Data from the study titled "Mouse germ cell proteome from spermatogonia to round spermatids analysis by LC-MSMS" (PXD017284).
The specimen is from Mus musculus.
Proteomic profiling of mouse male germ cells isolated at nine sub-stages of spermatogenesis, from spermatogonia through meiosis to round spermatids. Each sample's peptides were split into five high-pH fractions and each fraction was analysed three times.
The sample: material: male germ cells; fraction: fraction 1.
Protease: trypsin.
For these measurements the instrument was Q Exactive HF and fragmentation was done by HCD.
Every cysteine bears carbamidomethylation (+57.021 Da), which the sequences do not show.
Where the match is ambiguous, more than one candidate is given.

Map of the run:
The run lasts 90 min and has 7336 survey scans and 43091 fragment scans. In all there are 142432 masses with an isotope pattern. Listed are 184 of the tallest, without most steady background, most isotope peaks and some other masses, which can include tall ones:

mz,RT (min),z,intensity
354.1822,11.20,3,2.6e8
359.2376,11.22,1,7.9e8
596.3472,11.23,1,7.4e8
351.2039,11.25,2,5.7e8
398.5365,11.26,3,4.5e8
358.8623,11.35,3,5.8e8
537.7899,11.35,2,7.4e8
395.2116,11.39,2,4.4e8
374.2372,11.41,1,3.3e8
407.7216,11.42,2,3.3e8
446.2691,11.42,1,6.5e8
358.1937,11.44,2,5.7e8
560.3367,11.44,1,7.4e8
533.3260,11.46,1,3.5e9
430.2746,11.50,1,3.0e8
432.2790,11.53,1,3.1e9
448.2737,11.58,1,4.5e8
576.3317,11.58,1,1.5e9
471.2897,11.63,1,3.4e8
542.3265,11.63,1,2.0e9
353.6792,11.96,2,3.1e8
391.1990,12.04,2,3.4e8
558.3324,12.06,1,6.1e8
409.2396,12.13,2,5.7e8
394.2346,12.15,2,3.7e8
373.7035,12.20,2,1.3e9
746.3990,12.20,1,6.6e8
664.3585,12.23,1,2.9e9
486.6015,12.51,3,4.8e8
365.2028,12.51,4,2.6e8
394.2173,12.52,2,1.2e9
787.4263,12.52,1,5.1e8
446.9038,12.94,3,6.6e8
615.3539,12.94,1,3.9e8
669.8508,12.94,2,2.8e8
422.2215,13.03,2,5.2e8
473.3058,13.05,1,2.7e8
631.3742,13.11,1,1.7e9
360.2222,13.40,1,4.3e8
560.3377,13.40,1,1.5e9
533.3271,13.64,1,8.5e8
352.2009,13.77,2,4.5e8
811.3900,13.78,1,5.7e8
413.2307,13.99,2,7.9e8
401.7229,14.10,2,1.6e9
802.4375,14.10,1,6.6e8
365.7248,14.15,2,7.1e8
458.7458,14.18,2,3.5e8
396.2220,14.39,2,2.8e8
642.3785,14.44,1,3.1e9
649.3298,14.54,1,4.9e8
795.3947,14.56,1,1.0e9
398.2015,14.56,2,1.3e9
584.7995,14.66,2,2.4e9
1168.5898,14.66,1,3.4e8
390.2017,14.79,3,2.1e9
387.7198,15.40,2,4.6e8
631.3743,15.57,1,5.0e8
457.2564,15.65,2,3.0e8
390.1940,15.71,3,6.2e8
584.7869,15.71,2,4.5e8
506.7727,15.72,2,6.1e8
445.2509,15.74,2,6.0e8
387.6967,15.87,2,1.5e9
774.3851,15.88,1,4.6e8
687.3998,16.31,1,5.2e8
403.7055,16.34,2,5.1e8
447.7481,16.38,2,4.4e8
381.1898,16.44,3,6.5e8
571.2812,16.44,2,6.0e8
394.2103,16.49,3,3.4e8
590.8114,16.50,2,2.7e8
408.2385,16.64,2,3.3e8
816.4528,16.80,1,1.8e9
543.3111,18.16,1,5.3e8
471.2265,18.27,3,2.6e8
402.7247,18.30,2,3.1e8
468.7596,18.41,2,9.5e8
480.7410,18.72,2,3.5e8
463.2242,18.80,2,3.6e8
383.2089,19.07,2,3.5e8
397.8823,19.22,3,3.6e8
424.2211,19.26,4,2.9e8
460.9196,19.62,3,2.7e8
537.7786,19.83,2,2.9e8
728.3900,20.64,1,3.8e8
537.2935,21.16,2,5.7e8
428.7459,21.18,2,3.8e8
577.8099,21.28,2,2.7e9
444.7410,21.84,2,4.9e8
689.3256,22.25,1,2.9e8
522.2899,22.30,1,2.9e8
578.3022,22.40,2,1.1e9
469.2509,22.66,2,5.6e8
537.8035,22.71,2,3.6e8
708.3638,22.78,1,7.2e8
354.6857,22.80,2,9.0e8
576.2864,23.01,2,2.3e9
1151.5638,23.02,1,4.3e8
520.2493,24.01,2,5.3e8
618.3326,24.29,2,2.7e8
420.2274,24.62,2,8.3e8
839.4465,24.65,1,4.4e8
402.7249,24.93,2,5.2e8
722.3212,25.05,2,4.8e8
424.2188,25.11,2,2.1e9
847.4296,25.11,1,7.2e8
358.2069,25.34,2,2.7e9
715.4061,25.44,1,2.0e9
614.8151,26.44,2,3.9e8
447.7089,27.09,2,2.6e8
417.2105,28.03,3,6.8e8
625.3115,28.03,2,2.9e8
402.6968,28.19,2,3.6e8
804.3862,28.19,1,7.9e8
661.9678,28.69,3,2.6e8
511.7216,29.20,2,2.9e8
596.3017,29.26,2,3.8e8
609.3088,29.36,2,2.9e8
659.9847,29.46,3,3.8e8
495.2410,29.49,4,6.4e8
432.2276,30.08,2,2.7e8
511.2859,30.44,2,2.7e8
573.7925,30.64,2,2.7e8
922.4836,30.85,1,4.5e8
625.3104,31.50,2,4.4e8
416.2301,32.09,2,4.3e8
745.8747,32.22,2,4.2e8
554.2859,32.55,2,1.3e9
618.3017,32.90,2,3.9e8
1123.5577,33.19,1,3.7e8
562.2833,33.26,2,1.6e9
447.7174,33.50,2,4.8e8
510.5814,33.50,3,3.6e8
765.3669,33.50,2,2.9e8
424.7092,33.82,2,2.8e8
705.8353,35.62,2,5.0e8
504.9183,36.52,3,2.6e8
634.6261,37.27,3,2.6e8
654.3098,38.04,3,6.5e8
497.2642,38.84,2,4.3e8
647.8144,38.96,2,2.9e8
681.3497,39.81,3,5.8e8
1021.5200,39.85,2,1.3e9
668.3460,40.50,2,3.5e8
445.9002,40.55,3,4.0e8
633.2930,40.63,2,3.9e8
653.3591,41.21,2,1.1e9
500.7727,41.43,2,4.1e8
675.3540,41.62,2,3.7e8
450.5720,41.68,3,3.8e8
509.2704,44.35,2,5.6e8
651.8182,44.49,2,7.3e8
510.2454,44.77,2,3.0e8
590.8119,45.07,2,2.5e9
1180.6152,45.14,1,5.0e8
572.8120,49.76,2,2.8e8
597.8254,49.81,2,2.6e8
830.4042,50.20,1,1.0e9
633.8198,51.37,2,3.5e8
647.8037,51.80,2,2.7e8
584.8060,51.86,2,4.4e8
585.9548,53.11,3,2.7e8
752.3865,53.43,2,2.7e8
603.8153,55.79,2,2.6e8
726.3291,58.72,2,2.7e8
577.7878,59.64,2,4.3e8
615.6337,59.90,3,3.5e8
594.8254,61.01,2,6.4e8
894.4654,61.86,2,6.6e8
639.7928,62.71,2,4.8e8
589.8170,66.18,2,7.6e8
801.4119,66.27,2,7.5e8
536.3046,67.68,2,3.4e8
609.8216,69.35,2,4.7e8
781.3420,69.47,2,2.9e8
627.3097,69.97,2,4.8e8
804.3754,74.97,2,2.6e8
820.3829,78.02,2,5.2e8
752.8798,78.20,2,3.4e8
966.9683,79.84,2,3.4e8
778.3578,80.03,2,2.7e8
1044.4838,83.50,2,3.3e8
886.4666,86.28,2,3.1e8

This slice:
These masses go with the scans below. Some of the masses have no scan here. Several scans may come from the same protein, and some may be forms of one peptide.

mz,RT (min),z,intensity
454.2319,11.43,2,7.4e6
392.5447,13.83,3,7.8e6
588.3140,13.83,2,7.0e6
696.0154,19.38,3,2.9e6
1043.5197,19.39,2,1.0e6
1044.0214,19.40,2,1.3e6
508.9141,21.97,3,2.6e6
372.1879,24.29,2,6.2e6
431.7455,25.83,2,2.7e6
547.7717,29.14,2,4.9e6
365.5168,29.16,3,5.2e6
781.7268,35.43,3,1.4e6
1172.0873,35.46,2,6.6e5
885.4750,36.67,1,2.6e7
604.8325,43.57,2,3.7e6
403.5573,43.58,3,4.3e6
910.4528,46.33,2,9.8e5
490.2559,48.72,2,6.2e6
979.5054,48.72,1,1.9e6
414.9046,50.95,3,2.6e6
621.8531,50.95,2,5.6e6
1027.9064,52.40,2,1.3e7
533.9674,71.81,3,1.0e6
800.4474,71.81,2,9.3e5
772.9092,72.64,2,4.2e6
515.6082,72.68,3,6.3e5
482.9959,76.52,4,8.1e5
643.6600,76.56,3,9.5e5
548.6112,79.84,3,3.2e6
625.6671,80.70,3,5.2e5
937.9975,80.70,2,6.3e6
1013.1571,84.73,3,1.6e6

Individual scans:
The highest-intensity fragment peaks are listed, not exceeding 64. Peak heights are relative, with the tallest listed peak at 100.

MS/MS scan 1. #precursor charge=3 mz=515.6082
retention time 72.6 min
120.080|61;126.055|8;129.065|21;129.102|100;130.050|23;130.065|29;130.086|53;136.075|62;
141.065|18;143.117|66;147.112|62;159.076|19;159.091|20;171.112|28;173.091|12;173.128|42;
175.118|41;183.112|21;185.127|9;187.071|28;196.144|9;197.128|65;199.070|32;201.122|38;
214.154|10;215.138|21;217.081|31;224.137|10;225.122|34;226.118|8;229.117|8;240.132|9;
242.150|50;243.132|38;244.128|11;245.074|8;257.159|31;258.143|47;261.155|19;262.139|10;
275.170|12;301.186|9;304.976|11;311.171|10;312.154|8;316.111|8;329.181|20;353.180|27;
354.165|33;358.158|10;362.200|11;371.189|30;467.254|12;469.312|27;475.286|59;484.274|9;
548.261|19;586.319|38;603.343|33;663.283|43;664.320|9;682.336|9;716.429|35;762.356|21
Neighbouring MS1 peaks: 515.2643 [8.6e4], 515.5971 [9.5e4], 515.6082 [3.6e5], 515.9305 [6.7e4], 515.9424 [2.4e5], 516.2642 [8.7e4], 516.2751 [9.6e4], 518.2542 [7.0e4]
Ions assigned: {"y1-H2O": 129.102, "y1": 147.112, "y4": 475.286, "y1-NH3": 130.086, "b2": 242.150, "y2-NH3": 258.143, "y5-NH3": 586.319, "y6": 716.429, "b2-NH3": 225.122, "b3-NH3": 354.165, "y5": 603.343, "y2-H2O": 257.159, "b3": 371.189, "b3-H2O": 353.180, "int LQS": 329.181, "y2": 275.170, "b4-NH3": 467.254, "a2": 214.154, "int LQS-H2O": 311.171, "b2-H2O": 224.137, "b4": 484.274, "b6-H2O": 682.336}
Candidates, best first:
#1 QLELESELQSLQK - firm
From: Kinesin-like protein KIF15 (Kif15, Q6P9L6)

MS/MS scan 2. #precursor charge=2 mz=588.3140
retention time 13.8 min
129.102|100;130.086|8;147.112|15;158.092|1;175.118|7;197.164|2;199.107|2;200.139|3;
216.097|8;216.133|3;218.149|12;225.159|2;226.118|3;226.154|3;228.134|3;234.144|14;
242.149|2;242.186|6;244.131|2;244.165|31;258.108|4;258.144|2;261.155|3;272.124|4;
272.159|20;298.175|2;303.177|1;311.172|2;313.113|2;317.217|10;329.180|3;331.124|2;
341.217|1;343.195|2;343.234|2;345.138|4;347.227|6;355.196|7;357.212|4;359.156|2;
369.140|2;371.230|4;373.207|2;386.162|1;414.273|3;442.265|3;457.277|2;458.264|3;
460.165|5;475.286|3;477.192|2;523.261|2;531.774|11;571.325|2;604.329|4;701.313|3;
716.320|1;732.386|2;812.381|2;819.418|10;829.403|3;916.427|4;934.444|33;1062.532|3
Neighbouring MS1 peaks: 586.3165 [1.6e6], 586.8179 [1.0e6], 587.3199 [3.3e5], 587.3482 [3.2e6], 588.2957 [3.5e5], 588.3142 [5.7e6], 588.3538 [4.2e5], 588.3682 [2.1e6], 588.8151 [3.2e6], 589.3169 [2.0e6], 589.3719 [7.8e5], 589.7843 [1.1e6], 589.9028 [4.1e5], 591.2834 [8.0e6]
Ions assigned: {"y1-H2O": 129.102, "y8": 934.444, "y1": 147.112, "y2": 234.144, "y9++": 531.774, "y7": 819.418, "y1-NH3": 130.086, "y3": 347.227, "b2": 242.186, "int DSQE": 460.165, "y5": 604.329, "y8-H2O": 916.427, "int SQE": 345.138, "b3": 357.212, "b7": 829.403, "y2-H2O": 216.133, "y4": 475.286, "y9": 1062.532, "int QLS": 329.180, "y4-NH3": 458.264, "y6": 732.386, "y9-NH3++": 523.261, "int DSQ": 331.124, "b7-NH3": 812.381, "b2-NH3": 225.159, "int QLS-H2O": 311.172, "y4-H2O": 457.277, "int DSQ-H2O": 313.113}
Candidates, best first:
#1 LKDSQEQLSK - firm
From: Rho-associated protein kinase 2 (Rock2, P70336)

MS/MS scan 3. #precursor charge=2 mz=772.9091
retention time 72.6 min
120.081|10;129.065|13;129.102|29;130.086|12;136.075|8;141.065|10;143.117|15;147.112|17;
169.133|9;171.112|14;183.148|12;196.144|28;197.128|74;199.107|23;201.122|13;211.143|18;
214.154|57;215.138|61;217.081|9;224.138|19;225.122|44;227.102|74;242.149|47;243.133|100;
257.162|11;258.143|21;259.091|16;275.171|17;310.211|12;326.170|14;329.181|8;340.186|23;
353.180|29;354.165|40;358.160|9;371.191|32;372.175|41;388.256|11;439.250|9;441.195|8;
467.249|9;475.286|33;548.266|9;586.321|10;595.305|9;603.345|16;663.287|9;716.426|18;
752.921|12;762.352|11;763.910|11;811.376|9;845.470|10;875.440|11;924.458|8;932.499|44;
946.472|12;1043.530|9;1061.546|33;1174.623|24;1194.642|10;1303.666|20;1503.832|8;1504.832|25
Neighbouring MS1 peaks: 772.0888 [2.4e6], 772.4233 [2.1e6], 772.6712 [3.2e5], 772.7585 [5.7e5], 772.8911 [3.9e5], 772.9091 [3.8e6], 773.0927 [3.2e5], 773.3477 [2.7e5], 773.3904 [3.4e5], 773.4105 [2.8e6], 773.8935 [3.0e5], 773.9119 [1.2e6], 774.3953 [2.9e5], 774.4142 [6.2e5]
Same neutral mass as scan 1, in a different charge state and at about the same time. The peaks in common include that scan's b2, b3, y1, y2, y4, y5 and y6.
Ions assigned: {"int LE": 243.133, "int LE-CO": 215.138, "a2": 214.154, "b2": 242.149, "y8": 932.499, "b2-NH3": 225.122, "int ELE": 372.175, "b3-NH3": 354.165, "y9": 1061.546, "y4": 475.286, "b3": 371.191, "y1-H2O": 129.102, "b3-H2O": 353.180, "y10": 1174.623, "y2-NH3": 258.143, "y11": 1303.666, "b2-H2O": 224.138, "y6": 716.426, "y1": 147.112, "y2": 275.171, "y5": 603.345, "int SL": 201.122, "y1-NH3": 130.086, "y3": 388.256, "prec-H2O++": 763.910, "y2-H2O": 257.162, "y7": 845.470, "y5-NH3": 586.321, "b7-H2O": 811.376, "b5-H2O": 595.305, "y9-H2O": 1043.530, "int ES": 217.081, "b4-NH3": 467.249, "int LQS": 329.181, "b8-H2O": 924.458}
Candidates, best first:
#1 QLELESELQSLQK - firm
From: Kinesin-like protein KIF15 (Kif15, Q6P9L6)

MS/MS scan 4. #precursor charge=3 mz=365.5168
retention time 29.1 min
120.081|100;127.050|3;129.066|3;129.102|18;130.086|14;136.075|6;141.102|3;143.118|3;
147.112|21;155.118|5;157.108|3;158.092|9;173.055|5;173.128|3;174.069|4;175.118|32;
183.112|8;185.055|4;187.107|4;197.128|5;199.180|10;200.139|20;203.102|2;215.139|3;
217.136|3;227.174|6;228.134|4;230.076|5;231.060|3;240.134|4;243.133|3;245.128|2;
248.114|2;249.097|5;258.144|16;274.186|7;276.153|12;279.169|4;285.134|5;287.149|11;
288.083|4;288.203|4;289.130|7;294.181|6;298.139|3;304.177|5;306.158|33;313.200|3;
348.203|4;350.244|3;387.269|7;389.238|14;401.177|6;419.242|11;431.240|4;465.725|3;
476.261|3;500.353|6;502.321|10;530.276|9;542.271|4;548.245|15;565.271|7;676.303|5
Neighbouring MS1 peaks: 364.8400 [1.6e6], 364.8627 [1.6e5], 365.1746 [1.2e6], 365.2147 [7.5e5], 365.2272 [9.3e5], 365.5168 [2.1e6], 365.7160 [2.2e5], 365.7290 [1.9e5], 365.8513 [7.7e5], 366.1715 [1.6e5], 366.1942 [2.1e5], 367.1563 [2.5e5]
Ions assigned: {"immonium F": 120.081, "y2": 306.158, "y1": 175.118, "b4": 548.245, "b2-NH3": 287.149, "y3": 419.242, "y4-NH3": 530.276, "y1-NH3": 158.092, "y2-NH3": 289.130, "int RED": 401.177, "b5": 676.303, "b2": 304.177, "y7-NH3++": 465.725, "y1-H2O": 157.108}
Candidates, best first:
#1 FREDQIMR - firm
From: Kinesin-like protein KIF15 (Kif15, Q6P9L6)

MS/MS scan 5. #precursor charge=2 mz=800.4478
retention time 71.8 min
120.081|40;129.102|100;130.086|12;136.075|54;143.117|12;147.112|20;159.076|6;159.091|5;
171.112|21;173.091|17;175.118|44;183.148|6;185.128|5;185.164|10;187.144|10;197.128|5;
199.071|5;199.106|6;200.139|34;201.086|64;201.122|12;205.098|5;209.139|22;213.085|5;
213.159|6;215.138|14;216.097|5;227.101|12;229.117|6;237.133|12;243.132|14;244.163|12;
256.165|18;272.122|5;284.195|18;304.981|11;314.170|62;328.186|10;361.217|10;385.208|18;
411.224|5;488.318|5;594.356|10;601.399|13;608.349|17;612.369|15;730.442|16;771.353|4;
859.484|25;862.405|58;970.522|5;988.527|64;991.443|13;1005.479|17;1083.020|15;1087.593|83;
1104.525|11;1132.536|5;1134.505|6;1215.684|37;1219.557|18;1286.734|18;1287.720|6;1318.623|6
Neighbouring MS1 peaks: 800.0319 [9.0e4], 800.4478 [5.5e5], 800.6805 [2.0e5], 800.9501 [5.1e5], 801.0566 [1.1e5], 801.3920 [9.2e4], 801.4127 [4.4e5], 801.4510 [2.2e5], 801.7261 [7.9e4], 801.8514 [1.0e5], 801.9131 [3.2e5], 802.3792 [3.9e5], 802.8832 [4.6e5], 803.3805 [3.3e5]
Ions assigned: {"y9": 1087.593, "y8": 988.527, "b2": 201.086, "b3": 314.170, "y1": 175.118, "y10": 1215.684, "int AK": 200.139, "y7": 859.484, "y11": 1286.734, "b4": 385.208, "a2": 173.091, "y10++": 608.349, "y6": 730.442, "b6": 612.369, "int TL": 215.138, "int EL": 243.132, "y5": 601.399, "int VT": 201.122, "int IV-CO": 185.164, "int TL-CO": 187.144, "b6-H2O": 594.356, "int VE": 229.117, "int IV": 213.159, "y8-H2O": 970.522, "int LA": 185.128, "int TL-H2O": 197.128, "y4": 488.318}
Candidates, best first:
#1 AELAKVEEEIVTLR - firm
From: Tumor protein D54 (Tpd52l2, Q9CYZ2)

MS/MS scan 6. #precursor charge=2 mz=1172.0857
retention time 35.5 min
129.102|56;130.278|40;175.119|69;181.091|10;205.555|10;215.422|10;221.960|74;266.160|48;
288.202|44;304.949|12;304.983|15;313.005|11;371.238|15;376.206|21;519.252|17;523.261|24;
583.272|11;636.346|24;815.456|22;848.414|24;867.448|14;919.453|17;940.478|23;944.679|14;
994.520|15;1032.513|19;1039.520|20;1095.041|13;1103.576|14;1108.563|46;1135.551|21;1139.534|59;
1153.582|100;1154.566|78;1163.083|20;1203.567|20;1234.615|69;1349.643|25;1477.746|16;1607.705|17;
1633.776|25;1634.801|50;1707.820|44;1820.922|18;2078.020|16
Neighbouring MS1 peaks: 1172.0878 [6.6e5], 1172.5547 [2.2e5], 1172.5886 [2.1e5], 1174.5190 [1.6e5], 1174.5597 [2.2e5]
Ions assigned: {"y1": 175.119, "y11": 1234.615, "b2": 266.160, "y15": 1707.820, "y12": 1349.643, "b5": 636.346, "y7": 848.414, "b4": 523.261, "b3-H2O": 376.206, "y18++": 1039.520, "prec-H2O++": 1163.083, "y9": 1032.513, "y16": 1820.922, "y4": 519.252, "y8": 919.453, "y18": 2078.020, "y13": 1477.746, "b8": 994.520, "y19++": 1103.576, "y19-NH3++": 1095.041}
Candidates, best first:
#1 HKQELTEKDTTIASLEETNR - firm
From: Rho-associated protein kinase 2 (Rock2, P70336)

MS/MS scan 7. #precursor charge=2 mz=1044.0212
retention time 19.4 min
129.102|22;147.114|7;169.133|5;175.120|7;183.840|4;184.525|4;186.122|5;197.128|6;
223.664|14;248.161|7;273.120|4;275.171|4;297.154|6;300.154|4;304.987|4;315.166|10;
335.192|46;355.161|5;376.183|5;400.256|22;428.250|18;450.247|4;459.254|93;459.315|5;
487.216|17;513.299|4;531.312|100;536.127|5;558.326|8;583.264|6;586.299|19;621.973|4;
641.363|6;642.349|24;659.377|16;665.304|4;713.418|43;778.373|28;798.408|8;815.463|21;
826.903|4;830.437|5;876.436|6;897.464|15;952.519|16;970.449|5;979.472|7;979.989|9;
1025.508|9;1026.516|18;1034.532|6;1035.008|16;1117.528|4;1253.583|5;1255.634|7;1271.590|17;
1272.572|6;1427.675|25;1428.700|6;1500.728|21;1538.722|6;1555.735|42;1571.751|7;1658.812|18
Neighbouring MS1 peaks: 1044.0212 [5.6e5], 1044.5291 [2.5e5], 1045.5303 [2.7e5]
Ions assigned: {"y5": 531.312, "y3": 335.192, "b16": 1555.735, "b16++": 778.373, "b15": 1427.675, "y6-NH3": 642.349, "y1-H2O": 129.102, "a4": 400.256, "y8": 815.463, "y15": 1500.728, "b4": 428.250, "y17": 1658.812, "b13": 1271.590, "y6": 659.377, "prec-NH3++": 1035.008, "y9": 952.519, "b3": 315.166, "y16": 1571.751, "y12": 1255.634, "y2": 248.161, "y20++": 979.472, "y1": 147.114, "y6-H2O": 641.363, "int PV": 197.128, "b18++": 876.436, "b16-NH3": 1538.722, "prec-H2O++": 1034.532, "b3-H2O": 297.154, "b13-H2O": 1253.583, "b2": 186.122, "int PV-CO": 169.133, "y5-H2O": 513.299, "b17++": 826.903, "int GEI": 300.154}
Candidates, best first:
#1 KGEISAGSTSSEHGVQPVSTK at M+1 - firm
From: Transcriptional protein SWT1 (Swt1, Q9DBQ9)

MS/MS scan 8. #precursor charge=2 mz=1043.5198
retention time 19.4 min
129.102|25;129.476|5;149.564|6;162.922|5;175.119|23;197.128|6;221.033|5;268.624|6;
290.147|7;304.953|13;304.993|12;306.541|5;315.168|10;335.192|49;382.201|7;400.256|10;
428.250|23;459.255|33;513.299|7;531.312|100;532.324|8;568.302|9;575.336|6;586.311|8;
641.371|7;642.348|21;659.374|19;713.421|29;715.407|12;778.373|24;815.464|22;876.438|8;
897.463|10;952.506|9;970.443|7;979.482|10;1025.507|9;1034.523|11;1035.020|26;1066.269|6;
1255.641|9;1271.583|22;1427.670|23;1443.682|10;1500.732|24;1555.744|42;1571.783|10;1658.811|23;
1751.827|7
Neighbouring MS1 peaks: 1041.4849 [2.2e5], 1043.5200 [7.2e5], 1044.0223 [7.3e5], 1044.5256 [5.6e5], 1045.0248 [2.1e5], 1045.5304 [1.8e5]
Ions assigned: {"y5": 531.312, "y3": 335.192, "b16": 1555.744, "prec-NH3++": 1035.020, "y1-H2O": 129.102, "b16++": 778.373, "y15": 1500.732, "y17": 1658.811, "b15": 1427.670, "b4": 428.250, "y8": 815.464, "b13": 1271.583, "y6-NH3": 642.348, "y6": 659.374, "prec-H2O++": 1034.523, "y16": 1571.783, "a4": 400.256, "y20++": 979.482, "b3": 315.168, "y14": 1443.682, "y12": 1255.641, "y9": 952.506, "b6-H2O": 568.302, "b6": 586.311, "b18++": 876.438, "y6-H2O": 641.371, "b18": 1751.827, "y5-H2O": 513.299, "int PV": 197.128}
Candidates, best first:
#1 KGEISAGSTSSEHGVQPVSTK - firm
From: Transcriptional protein SWT1 (Swt1, Q9DBQ9)

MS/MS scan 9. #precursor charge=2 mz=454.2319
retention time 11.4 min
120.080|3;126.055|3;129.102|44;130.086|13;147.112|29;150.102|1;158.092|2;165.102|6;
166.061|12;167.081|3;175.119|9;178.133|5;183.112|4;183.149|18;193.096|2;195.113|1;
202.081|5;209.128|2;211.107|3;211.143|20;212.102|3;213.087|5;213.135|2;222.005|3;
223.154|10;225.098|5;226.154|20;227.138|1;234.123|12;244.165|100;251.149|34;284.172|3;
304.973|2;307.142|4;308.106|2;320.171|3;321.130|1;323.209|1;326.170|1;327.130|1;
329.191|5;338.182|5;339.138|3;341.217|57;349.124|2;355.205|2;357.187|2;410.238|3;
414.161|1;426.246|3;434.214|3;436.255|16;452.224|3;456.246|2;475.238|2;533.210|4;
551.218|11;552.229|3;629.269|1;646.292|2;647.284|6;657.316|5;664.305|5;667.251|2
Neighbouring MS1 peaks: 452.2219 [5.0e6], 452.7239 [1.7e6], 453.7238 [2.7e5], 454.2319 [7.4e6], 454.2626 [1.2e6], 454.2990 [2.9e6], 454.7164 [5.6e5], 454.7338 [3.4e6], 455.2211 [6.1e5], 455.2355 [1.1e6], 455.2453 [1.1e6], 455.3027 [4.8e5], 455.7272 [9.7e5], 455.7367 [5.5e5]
Ions assigned: {"y2": 244.165, "y1-H2O": 129.102, "b2": 251.149, "y1": 147.112, "y2-H2O": 226.154, "y1-NH3": 130.086, "a2": 223.154, "b3": 338.182, "b6": 664.305, "int HS": 225.098, "int PD": 213.087, "y6": 657.316, "int SN": 202.081, "int HSN": 339.138, "b4-H2O": 434.214, "b4": 452.224, "b3-H2O": 320.171, "int NP": 212.102, "y4": 456.246, "b6-H2O": 646.292, "y2-NH3": 227.138, "int HSN-H2O": 321.130, "int SNPD": 414.161, "int NPD": 327.130}
Candidates, best first:
#1 LHSNPDPK - firm
From: Kinesin-like protein KIF15 (Kif15, Q6P9L6)

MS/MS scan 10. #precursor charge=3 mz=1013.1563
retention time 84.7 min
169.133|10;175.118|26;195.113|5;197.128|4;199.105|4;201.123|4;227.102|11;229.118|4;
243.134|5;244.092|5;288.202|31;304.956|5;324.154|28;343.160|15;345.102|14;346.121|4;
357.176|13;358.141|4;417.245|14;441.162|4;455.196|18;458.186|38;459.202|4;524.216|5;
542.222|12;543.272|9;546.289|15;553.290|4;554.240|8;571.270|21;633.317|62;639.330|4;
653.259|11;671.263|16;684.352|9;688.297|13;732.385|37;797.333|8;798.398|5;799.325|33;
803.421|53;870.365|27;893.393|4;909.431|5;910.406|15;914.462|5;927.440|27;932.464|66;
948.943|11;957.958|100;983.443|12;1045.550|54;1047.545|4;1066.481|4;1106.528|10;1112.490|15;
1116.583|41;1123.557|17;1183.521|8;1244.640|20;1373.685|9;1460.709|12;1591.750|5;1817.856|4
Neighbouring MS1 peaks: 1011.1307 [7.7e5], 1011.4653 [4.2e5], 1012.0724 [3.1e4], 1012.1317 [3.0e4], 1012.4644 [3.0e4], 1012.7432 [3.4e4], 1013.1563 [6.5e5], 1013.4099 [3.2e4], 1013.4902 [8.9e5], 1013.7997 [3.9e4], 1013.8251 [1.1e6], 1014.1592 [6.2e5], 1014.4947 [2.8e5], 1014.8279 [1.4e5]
Ions assigned: {"y17++": 957.958, "y8": 932.464, "y5": 633.317, "y9": 1045.550, "y7": 803.421, "y10": 1116.583, "b4": 458.186, "y6": 732.385, "y2": 288.202, "int PPE": 324.154, "b8": 927.440, "y1": 175.118, "b5": 571.270, "y11": 1244.640, "int PPEM": 455.196, "b10": 1123.557, "int PPEMSE": 671.263, "b8-NH3": 910.406, "y4": 546.289, "b3": 343.160, "y3": 417.245, "int DND": 345.102, "int LNE": 357.176, "y13": 1460.709, "int PPEMS": 542.222, "int EP": 227.102, "y17-H2O++": 948.943, "b10-NH3": 1106.528, "int PV-CO": 169.133, "b6": 684.352, "a5": 543.272, "y12": 1373.685, "b5-NH3": 554.240, "y16++": 909.431, "int NE": 244.092, "b7": 798.398, "int PP": 195.113, "y14": 1591.750, "y8-H2O": 914.462, "int LE": 243.134, "int PV": 197.128, "int EP-CO": 199.105, "a2": 201.123, "b4-NH3": 441.162, "y16": 1817.856, "b2": 229.118, "int SEE": 346.121, "int PEM": 358.141}
Candidates, best first:
#1 LDNDILNEPVPPEMSEQALEAVSEELR - firm
From: Kinesin-like protein KIF15 (Kif15, Q6P9L6)

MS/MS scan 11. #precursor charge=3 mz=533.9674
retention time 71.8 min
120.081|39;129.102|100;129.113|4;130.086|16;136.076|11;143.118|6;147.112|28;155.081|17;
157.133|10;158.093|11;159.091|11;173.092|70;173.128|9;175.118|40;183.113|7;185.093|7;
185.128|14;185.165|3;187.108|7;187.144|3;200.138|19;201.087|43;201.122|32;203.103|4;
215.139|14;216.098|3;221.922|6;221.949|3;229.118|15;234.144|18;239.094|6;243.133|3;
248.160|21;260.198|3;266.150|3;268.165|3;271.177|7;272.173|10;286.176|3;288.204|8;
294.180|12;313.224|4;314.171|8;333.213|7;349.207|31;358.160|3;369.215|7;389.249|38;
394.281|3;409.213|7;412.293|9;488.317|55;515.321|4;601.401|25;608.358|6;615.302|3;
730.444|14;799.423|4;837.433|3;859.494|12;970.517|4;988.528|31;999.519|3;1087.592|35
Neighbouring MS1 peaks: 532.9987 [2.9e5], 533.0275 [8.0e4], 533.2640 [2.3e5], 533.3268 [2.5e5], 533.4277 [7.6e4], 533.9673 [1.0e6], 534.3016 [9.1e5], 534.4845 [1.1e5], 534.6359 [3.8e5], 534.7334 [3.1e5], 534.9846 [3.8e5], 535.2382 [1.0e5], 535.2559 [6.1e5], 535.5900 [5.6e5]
The same neutral mass as scan 5, in a different charge state and at about the same time. Recurring here: scan 5's b3, y1, y4, y5, y6, y7, y8 and y9.
Ions assigned: {"a2": 173.092, "y4": 488.317, "b2": 201.087, "y1": 175.118, "y3": 389.249, "y9": 1087.592, "int VT": 201.122, "y8": 988.528, "y5": 601.401, "int AK": 200.138, "int VE": 229.118, "int LA": 185.128, "y6": 730.444, "int TL": 215.139, "y7": 859.494, "y1-NH3": 158.093, "int LA-CO": 157.133, "int VT-CO": 173.128, "int LAKV": 412.293, "y2": 288.204, "b3": 314.171, "int VT-H2O": 183.113, "y2-NH3": 271.177, "int LAK": 313.224, "immonium R": 129.113, "y8-H2O": 970.517, "int TL-CO": 187.144, "int EL": 243.133, "a3": 286.176, "int VEE": 358.160}
Candidates, best first:
#1 AELAKVEEEIVTLR - firm
From: Tumor protein D54 (Tpd52l2, Q9CYZ2)

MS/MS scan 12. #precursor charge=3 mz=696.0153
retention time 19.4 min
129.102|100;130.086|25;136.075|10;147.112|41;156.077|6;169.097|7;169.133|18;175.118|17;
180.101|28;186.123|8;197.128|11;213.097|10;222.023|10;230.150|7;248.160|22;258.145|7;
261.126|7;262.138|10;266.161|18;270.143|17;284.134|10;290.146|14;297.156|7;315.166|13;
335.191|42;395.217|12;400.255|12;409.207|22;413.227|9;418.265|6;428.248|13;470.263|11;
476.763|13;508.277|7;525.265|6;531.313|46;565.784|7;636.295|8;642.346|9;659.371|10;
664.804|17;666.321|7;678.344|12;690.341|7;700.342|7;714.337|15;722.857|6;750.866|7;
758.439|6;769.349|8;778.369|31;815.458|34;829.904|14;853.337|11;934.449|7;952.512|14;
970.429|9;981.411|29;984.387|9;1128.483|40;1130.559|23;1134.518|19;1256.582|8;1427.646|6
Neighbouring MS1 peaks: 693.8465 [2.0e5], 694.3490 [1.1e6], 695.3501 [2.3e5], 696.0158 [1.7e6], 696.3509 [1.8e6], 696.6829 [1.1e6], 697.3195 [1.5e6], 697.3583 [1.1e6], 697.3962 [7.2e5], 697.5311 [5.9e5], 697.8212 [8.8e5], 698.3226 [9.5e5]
Same neutral mass as scan 8, in a different charge state and at about the same time. Shared peaks include scan 8's b3, b4, b16++, y3, y5, y6, y8 and y9.
Ions assigned: {"y1-H2O": 129.102, "y5": 531.313, "y3": 335.191, "y1": 147.112, "y8": 815.458, "b16++": 778.369, "y1-NH3": 130.086, "y2": 248.160, "b12": 1134.518, "int PV-CO": 169.133, "y5++": 266.161, "b14++": 664.804, "b15++": 714.337, "y9": 952.512, "y17++": 829.904, "y9++": 476.763, "b4": 428.248, "b3": 315.166, "a4": 400.255, "int PV": 197.128, "y6": 659.371, "y6-NH3": 642.346, "b13++": 636.295, "b2": 186.123, "b3-H2O": 297.156, "y2-H2O": 230.150, "y15++": 750.866, "b5++": 258.145, "prec-NH3+++": 690.341, "b2-NH3": 169.097, "y7": 758.439}
Candidates, best first:
#1 KGEISAGSTSSEHGVQPVSTK - firm
From: Transcriptional protein SWT1 (Swt1, Q9DBQ9)

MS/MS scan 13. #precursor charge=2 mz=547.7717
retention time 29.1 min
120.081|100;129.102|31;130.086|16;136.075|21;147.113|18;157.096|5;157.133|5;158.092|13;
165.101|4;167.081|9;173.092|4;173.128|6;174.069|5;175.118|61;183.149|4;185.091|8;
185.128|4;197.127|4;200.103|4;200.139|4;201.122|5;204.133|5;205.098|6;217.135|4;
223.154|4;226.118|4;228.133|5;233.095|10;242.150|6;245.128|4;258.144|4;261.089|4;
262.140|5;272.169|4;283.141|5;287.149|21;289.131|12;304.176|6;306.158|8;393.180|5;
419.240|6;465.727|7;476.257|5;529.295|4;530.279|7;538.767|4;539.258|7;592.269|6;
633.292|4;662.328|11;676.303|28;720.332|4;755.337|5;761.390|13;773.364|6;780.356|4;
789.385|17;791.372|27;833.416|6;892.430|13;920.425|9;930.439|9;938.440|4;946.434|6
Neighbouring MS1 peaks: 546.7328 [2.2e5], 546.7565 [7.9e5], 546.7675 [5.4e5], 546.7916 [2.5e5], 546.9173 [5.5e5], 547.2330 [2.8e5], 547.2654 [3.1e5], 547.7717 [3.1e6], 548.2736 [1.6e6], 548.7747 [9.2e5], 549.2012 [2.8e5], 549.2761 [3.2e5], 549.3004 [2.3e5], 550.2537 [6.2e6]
The same neutral mass as scan 4, in a different charge state and at about the same time. Recurring here: that scan's b2, b5, y1, y2 and y3.
Ions assigned: {"immonium F": 120.081, "y1": 175.118, "b5": 676.303, "y6": 791.372, "b2-NH3": 287.149, "b6": 789.385, "y1-NH3": 158.092, "a7": 892.430, "a6": 761.390, "y2-NH3": 289.131, "y5": 662.328, "y7-NH3": 930.439, "b7": 920.425, "y2": 306.158, "y7-NH3++": 465.727, "prec-NH3++": 539.258, "y4-NH3": 530.279, "y6-H2O": 773.364, "b2": 304.176, "int QI": 242.150, "y3": 419.240, "prec-H2O++": 538.767}
Candidates, best first:
#1 FREDQIMR - firm
From: Kinesin-like protein KIF15 (Kif15, Q6P9L6)

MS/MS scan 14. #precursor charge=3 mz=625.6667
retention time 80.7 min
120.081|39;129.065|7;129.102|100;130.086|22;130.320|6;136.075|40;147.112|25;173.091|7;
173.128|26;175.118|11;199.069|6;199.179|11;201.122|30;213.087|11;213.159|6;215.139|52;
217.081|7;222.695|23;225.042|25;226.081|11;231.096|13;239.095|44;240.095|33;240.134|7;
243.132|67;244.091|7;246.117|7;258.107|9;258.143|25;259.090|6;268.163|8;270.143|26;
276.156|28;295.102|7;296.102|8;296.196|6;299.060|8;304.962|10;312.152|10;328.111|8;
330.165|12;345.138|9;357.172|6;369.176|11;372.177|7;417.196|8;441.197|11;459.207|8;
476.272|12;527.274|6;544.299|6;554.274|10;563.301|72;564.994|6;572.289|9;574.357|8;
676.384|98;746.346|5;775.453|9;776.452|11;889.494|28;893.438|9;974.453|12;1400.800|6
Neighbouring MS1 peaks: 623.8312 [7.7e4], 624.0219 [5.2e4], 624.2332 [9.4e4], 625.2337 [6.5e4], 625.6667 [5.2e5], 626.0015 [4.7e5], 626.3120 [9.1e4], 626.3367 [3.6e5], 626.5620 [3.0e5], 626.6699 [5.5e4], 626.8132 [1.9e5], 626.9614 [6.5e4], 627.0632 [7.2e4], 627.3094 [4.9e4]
Ions assigned: {"y1-H2O": 129.102, "y6": 676.384, "y5": 563.301, "b2": 243.132, "a2": 215.139, "int SL": 201.122, "y2": 276.156, "y8": 889.494, "int SL-CO": 173.128, "y1": 147.112, "y2-H2O": 258.143, "y1-NH3": 130.086, "int TE": 231.096, "y4": 476.272, "int ESL": 330.165, "int EN-H2O": 226.081, "int TE-H2O": 213.087, "b4-H2O": 441.197, "b5-H2O": 554.274, "int ESL-H2O": 312.152, "y7": 775.453, "int TEN": 345.138, "b5": 572.289, "b4": 459.207, "int SSLE": 417.196, "int ES": 217.081, "b3": 372.177, "int AT": 173.091, "int EN": 244.091, "a5": 544.299, "int EE": 259.090, "int ES-H2O": 199.069, "int VI": 213.159}
Candidates, best first:
#1 LEESLLATENVISSLEK - firm
From: Kinesin-like protein KIF15 (Kif15, Q6P9L6)

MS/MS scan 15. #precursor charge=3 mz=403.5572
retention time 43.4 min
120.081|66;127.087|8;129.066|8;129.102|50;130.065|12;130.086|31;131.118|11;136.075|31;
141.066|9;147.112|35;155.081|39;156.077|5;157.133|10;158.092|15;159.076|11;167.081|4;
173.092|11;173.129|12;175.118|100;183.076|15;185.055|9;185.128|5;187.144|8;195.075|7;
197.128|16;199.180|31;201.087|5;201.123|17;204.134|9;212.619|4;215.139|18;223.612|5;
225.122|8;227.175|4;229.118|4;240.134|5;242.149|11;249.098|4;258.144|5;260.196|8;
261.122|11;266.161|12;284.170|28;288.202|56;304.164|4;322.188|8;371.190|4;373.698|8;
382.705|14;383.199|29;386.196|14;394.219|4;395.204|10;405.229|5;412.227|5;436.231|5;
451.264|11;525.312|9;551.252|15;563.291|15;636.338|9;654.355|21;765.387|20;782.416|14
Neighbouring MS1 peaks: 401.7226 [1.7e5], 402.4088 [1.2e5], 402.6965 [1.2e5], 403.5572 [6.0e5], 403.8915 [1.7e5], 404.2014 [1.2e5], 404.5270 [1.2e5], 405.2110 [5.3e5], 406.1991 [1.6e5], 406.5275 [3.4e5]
Ions assigned: {"y1-H2O": 129.102, "y1": 147.112, "y1-NH3": 130.086, "y6-NH3++": 383.199, "y2": 284.170, "y5": 654.355, "y6-NH3": 765.387, "b2-H2O": 183.076, "y6-H2O++": 382.705, "y6": 782.416, "y2-H2O": 266.161, "a2": 173.092, "y3-NH3": 395.204, "y5-H2O": 636.338, "y4": 525.312, "y3": 412.227, "b2": 201.087, "y3-H2O": 394.219, "int IQE": 371.190}
Candidates, best first:
#1 EALIQELQHK - firm
From: Kinesin-like protein KIF15 (Kif15, Q6P9L6)

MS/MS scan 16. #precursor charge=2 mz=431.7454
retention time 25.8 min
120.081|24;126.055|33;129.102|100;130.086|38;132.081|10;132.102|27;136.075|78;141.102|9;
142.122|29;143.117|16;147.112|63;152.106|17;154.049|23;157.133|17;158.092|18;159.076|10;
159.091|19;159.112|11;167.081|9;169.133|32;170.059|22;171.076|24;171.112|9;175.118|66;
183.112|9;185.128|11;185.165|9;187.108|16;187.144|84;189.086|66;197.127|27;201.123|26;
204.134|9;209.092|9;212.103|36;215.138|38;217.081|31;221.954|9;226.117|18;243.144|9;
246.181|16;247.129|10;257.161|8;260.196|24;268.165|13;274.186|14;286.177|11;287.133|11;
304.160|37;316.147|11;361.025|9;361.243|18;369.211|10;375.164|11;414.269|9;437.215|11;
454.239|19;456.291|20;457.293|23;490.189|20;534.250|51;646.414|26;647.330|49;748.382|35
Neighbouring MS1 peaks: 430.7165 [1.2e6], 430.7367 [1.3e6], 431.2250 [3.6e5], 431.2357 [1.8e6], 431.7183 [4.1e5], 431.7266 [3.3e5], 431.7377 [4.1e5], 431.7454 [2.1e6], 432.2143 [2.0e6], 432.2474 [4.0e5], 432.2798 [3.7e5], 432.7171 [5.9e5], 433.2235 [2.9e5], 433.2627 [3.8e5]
Ions assigned: {"y1-H2O": 129.102, "a2": 189.086, "y1": 147.112, "y1-NH3": 130.086, "b2": 217.081, "y6": 646.414, "y2": 260.196, "y3": 361.243, "y4-H2O": 414.269}
Candidates, best first:
#1 SETIATLK - good
From: Kinesin-like protein KIF15 (Kif15, Q6P9L6)

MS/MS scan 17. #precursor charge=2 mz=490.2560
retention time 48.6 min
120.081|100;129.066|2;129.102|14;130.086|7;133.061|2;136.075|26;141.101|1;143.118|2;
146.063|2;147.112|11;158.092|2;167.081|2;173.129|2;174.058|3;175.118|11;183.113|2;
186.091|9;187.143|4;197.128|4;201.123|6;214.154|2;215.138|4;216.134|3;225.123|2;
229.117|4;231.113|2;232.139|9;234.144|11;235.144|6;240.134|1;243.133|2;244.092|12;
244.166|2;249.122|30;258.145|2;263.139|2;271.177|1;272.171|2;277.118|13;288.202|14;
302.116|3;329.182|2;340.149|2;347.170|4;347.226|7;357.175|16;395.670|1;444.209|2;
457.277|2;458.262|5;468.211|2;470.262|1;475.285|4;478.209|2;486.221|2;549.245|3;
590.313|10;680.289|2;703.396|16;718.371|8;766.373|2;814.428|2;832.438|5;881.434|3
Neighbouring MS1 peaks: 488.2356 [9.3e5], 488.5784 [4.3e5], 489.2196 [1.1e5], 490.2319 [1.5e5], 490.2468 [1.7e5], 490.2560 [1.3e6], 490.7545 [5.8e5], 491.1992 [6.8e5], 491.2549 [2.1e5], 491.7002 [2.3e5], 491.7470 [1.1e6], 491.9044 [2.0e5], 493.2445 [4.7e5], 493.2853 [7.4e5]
Ions assigned: {"immonium F": 120.081, "a2": 249.122, "int IDQ": 357.175, "y6": 703.396, "y1-H2O": 129.102, "b2": 277.118, "int DQ": 244.092, "y2": 234.144, "y1": 147.112, "y5": 590.313, "y1-NH3": 130.086, "y3": 347.226, "int LS": 201.123, "y7": 832.438, "y4-NH3": 458.262, "y4": 475.285, "int EI-CO": 215.138, "int ID": 229.117, "y2-H2O": 216.134, "y7-H2O": 814.428, "int LS-CO": 173.129, "y4-H2O": 457.277, "int EI": 243.133, "int LS-H2O": 183.113, "int EIDQ": 486.221, "int EI-H2O": 225.123, "int DQLS": 444.209, "int QLS": 329.182, "int IDQL": 470.262}
Candidates, best first:
#1 FEIDQLSK - firm
From: Kinesin-like protein KIF15 (Kif15, Q6P9L6)

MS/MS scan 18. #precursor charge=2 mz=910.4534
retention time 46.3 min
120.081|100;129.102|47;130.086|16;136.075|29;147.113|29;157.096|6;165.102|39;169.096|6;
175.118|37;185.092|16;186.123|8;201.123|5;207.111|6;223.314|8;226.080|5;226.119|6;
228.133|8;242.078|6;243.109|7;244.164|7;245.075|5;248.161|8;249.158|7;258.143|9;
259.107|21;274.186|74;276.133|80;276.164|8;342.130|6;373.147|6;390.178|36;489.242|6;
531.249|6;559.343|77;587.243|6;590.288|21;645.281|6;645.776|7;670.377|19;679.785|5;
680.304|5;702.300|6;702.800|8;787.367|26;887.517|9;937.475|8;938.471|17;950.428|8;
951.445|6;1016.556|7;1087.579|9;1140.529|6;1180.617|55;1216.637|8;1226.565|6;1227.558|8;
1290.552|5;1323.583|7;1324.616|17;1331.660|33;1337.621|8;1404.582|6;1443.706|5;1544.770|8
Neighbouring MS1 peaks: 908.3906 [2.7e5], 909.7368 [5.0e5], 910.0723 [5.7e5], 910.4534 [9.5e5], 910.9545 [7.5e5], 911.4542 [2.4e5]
Ions assigned: {"immonium F": 120.081, "b2": 276.133, "y5": 559.343, "y1-H2O": 129.102, "b3": 390.178, "y12": 1331.660, "y1": 147.113, "b2-NH3": 259.107, "y6-NH3": 670.377, "y1-NH3": 130.086, "y8": 887.517, "y10": 1087.579, "y14": 1544.770, "y2": 248.161, "int VQ": 228.133, "y11": 1216.637, "y9": 1016.556, "int QN": 243.109, "int QP": 226.119, "b4": 489.242, "b5-NH3": 587.243, "b3-NH3": 373.147, "int DE": 245.075, "int TV": 201.123}
Candidates, best first:
#1 FQNVDEAETVQPTLTK - firm
From: Protein fantom (Rpgrip1l, Q8CG73)
Probable co-eluting peptide: SPAYRPDYHSDNPSSDSFLGSGDVR, charge 3, m/z 909.40; its peaks: y1 175.118, b2 185.092, y2 274.186, y6 590.288, b7 787.367, y9 937.475, b8 950.428, y12 1226.565

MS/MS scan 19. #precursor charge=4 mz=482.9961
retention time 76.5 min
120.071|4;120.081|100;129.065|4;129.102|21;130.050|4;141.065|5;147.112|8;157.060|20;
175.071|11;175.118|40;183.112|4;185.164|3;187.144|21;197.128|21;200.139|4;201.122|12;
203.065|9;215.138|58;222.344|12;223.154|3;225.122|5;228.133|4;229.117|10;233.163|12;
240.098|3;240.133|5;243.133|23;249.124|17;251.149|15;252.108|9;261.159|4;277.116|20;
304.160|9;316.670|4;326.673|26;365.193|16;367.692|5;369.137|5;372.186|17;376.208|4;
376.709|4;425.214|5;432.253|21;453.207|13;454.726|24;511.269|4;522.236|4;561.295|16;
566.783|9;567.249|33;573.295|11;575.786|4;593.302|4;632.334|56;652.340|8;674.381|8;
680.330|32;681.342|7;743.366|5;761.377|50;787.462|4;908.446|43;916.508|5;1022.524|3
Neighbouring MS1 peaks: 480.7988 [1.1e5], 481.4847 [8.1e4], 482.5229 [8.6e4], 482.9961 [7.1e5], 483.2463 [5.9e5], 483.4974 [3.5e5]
Ions assigned: {"immonium F": 120.081, "int EL-CO": 215.138, "y5": 632.334, "y6": 761.377, "b8": 908.446, "y1": 175.118, "b5": 567.249, "b6": 680.330, "b8++": 454.726, "int EL": 243.133, "y3": 432.253, "int FE": 277.116, "y6-H2O++": 372.186, "int FE-CO": 249.124, "int LHN": 365.193, "y4": 561.295, "int LH": 251.149, "b4": 453.207, "int LF-CO": 233.163, "int DL-CO": 201.122, "a2": 175.071, "int DL": 229.117, "int HN": 252.108, "b2": 203.065, "y9-H2O++": 566.783, "y2": 304.160, "a6": 652.340, "int EL-H2O": 225.122, "y6-H2O": 743.366, "a4": 425.214, "y9++": 575.786, "int LF": 261.159, "int NL": 228.133, "y5++": 316.670, "b9++": 511.269, "int NL-CO": 200.139, "int LH-CO": 223.154}
Candidates, best first:
#1 SDLHNLVELFEAEKER - firm
From: Kinesin-like protein KIF15 (Kif15, Q6P9L6)

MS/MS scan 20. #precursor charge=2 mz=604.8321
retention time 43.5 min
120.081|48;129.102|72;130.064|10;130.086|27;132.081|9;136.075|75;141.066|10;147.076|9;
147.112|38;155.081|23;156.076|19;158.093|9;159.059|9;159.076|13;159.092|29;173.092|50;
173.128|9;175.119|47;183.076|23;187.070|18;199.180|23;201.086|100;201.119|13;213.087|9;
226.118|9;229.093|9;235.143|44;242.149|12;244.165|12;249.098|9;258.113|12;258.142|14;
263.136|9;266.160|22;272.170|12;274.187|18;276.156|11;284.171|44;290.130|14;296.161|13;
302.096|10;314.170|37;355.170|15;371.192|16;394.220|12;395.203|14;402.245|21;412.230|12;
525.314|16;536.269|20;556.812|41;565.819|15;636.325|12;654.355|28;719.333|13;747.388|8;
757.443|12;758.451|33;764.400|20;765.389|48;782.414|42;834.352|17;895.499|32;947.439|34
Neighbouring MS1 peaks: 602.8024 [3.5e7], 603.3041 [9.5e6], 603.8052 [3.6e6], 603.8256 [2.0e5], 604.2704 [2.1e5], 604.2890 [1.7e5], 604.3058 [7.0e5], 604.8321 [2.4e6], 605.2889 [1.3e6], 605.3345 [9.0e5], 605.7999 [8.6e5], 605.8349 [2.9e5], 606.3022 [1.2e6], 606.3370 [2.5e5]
Same neutral mass as scan 15, in a different charge state and at about the same time. The peaks in common include scan 15's b2, y1, y2, y3, y4, y5 and y6.
Ions assigned: {"b2": 201.086, "y1-H2O": 129.102, "a2": 173.092, "y6-NH3": 765.389, "y2": 284.171, "y6": 782.414, "y1": 147.112, "b3": 314.170, "y7": 895.499, "y5": 654.355, "y1-NH3": 130.086, "b2-H2O": 183.076, "y2-H2O": 266.160, "y6-H2O": 764.400, "int IQE": 371.192, "y4": 525.314, "y3-NH3": 395.203, "b3-H2O": 296.161, "y3": 412.230, "y3-H2O": 394.220}
Candidates, best first:
#1 EALIQELQHK - firm
From: Kinesin-like protein KIF15 (Kif15, Q6P9L6)

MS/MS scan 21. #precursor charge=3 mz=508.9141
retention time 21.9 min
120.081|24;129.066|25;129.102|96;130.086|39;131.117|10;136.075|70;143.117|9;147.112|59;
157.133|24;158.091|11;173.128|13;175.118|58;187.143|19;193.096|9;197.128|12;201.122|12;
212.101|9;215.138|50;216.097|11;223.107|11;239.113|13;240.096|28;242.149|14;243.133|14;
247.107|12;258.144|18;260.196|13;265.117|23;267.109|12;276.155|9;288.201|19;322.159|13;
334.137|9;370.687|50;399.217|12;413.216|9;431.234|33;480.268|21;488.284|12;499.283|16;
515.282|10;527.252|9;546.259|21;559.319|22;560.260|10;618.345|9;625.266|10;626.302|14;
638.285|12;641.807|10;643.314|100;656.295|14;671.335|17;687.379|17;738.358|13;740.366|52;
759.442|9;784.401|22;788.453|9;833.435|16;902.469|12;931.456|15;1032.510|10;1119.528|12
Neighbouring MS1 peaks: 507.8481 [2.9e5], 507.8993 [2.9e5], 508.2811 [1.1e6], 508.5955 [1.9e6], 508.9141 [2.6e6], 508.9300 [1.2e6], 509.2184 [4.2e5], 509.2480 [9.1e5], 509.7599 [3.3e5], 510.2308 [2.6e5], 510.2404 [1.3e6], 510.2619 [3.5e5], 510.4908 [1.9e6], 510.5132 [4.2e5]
Ions assigned: {"y1-H2O": 129.102, "immonium Y": 136.075, "y1": 147.112, "a2": 215.138, "y1-NH3": 130.086, "immonium F": 120.081, "y6": 784.401, "y2-H2O": 258.144, "y7": 931.456, "b2": 243.133, "y5": 656.295, "y5-H2O": 638.285, "y9": 1119.528, "y10++": 641.807, "y8": 1032.510, "y3": 413.216, "y2": 276.155, "y4": 527.252}
Candidates, best first:
#1 LEYSTFKENHEK - firm
From: Kinesin-like protein KIF15 (Kif15, Q6P9L6)

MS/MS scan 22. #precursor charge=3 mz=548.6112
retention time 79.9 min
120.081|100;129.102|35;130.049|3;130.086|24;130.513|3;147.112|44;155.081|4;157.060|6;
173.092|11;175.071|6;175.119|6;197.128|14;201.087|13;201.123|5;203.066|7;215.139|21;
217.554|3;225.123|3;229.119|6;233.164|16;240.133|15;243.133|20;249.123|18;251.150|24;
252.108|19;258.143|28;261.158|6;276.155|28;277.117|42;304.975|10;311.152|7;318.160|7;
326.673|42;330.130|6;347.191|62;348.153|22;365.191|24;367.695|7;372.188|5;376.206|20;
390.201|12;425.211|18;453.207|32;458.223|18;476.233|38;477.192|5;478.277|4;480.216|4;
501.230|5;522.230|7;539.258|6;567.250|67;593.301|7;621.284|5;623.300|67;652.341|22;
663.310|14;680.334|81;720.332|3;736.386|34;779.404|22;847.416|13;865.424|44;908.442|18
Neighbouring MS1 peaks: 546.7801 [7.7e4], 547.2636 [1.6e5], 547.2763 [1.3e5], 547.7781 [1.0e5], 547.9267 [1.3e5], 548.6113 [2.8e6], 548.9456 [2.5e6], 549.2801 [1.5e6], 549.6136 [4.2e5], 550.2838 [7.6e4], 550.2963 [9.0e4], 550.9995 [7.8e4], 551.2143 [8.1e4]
Compared with scan 19, the neutral mass is about 285.14 Da lighter. Shared peaks include scan 19's b2, b4, b5, b6 and b8. Moved by the same mass: that scan's y3 to 147.112 (y1 here), y4 to 276.155 (y2 here), y5 to 347.191 (y3 here), y6 to 476.233 (y4 here).
Ions assigned: {"immonium F": 120.081, "b6": 680.334, "b5": 567.250, "y5": 623.300, "y3": 347.191, "y7": 865.424, "y1": 147.112, "int FE": 277.117, "y4": 476.233, "y1-H2O": 129.102, "y6": 736.386, "b4": 453.207, "y2": 276.155, "y2-H2O": 258.143, "int LH": 251.150, "y1-NH3": 130.086, "int LHN": 365.191, "int FEA": 348.153, "a6": 652.341, "b7": 779.404, "int EL-CO": 215.139, "int EL": 243.133, "int HN": 252.108, "int FE-CO": 249.123, "b8": 908.442, "y4-H2O": 458.223, "a4": 425.211, "int LF-CO": 233.164, "b6-NH3": 663.310, "int EA": 201.087, "y7-H2O": 847.416, "b7++": 390.201, "int EA-CO": 173.092, "b2": 203.066, "int EAE": 330.130, "a5": 539.258, "a2": 175.071, "int LF": 261.158, "int DL": 229.119, "int DL-CO": 201.123, "int DLHN": 480.216, "int LHNL": 478.277, "int EL-H2O": 225.123}
Candidates, best first:
#1 SDLHNLVELFEAEK - firm
From: Kinesin-like protein KIF15 (Kif15, Q6P9L6)

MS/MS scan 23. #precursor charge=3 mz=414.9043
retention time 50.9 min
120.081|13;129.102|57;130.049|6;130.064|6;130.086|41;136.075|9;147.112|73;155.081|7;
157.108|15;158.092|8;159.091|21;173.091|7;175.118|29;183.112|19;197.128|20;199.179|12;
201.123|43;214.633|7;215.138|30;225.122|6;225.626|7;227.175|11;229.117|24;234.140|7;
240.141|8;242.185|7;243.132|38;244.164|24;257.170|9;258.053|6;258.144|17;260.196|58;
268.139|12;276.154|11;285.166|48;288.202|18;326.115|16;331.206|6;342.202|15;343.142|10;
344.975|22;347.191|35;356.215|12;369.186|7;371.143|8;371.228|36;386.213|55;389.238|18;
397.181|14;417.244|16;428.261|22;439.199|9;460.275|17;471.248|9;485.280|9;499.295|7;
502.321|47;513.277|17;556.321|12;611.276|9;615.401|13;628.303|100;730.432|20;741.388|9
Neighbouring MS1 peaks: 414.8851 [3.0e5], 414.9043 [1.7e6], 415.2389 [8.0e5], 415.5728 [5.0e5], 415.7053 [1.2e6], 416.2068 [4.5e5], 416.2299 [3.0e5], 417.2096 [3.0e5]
Ions assigned: {"b5": 628.303, "y1": 147.112, "y2": 260.196, "y1-H2O": 129.102, "a3": 386.213, "b2": 285.166, "y4": 502.321, "int EV-CO": 201.123, "y1-NH3": 130.086, "int LE": 243.132, "y3-H2O": 371.228, "int LE-CO": 215.138, "int EV": 229.117, "y6": 730.432, "y3": 389.238, "b4": 513.277, "int DIL": 342.202, "b3-NH3": 397.181, "y5": 615.401, "int ILE": 356.215, "b2-NH3": 268.139, "int IL-CO": 199.179, "int IL": 227.175, "a2": 257.170, "a4": 485.280, "b6": 741.388, "b5-NH3": 611.276, "y2-H2O": 242.185, "int LE-H2O": 225.122}
Candidates, best first:
#1 RQEVDILELK - firm
From: Kinesin-like protein KIF15 (Kif15, Q6P9L6)

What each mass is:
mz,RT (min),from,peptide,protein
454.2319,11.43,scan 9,LHSNPDPK,Kif15
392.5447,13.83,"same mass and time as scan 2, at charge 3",LKDSQEQLSK,Rock2
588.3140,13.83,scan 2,LKDSQEQLSK,Rock2
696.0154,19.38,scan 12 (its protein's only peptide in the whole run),KGEISAGSTSSEHGVQPVSTK,Swt1 (rests on one peptide)
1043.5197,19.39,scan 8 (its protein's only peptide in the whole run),KGEISAGSTSSEHGVQPVSTK,Swt1 (rests on one peptide)
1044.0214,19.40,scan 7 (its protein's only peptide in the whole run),KGEISAGSTSSEHGVQPVSTK at M+1,Swt1 (rests on one peptide)
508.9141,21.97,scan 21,LEYSTFKENHEK,Kif15
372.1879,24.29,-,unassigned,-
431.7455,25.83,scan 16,SETIATLK,Kif15
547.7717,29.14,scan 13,FREDQIMR,Kif15
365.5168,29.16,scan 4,FREDQIMR,Kif15
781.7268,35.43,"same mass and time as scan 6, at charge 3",HKQELTEKDTTIASLEETNR,Rock2
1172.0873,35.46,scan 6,HKQELTEKDTTIASLEETNR,Rock2
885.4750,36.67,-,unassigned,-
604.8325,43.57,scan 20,EALIQELQHK,Kif15
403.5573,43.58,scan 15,EALIQELQHK,Kif15
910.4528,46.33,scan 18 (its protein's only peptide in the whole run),FQNVDEAETVQPTLTK,Rpgrip1l (rests on one peptide)
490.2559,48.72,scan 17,FEIDQLSK,Kif15
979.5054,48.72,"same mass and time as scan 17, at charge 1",FEIDQLSK,Kif15
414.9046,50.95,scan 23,RQEVDILELK,Kif15
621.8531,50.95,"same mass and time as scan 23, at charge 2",RQEVDILELK,Kif15
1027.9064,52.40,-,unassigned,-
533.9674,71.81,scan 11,AELAKVEEEIVTLR,Tpd52l2
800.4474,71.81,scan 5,AELAKVEEEIVTLR,Tpd52l2
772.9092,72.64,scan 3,QLELESELQSLQK,Kif15
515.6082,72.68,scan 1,QLELESELQSLQK,Kif15
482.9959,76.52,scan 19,SDLHNLVELFEAEKER,Kif15
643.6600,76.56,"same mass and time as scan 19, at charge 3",SDLHNLVELFEAEKER,Kif15
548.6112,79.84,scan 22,SDLHNLVELFEAEK,Kif15
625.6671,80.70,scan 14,LEESLLATENVISSLEK,Kif15
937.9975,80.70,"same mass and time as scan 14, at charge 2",LEESLLATENVISSLEK,Kif15
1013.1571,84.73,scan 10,LDNDILNEPVPPEMSEQALEAVSEELR,Kif15

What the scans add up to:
- Scans 1, 3, 4, 9, 10, 13, 14, 15, 16, 17, 19, 20, 21, 22 and 23: 12 peptides of Kinesin-like protein KIF15 (Kif15, Q6P9L6). These scans cover residues 61-68, 462-469, 613-625, 694-720, 819-830, 876-883, 897-912, 959-975, 1002-1009, 1035-1044 and 1097-1106 of its 1387 residues.
- Scans 2 and 6: 2 peptides of Rho-associated protein kinase 2 (Rock2, P70336). These scans cover residues 957-976 and 996-1005 of its 1388 residues.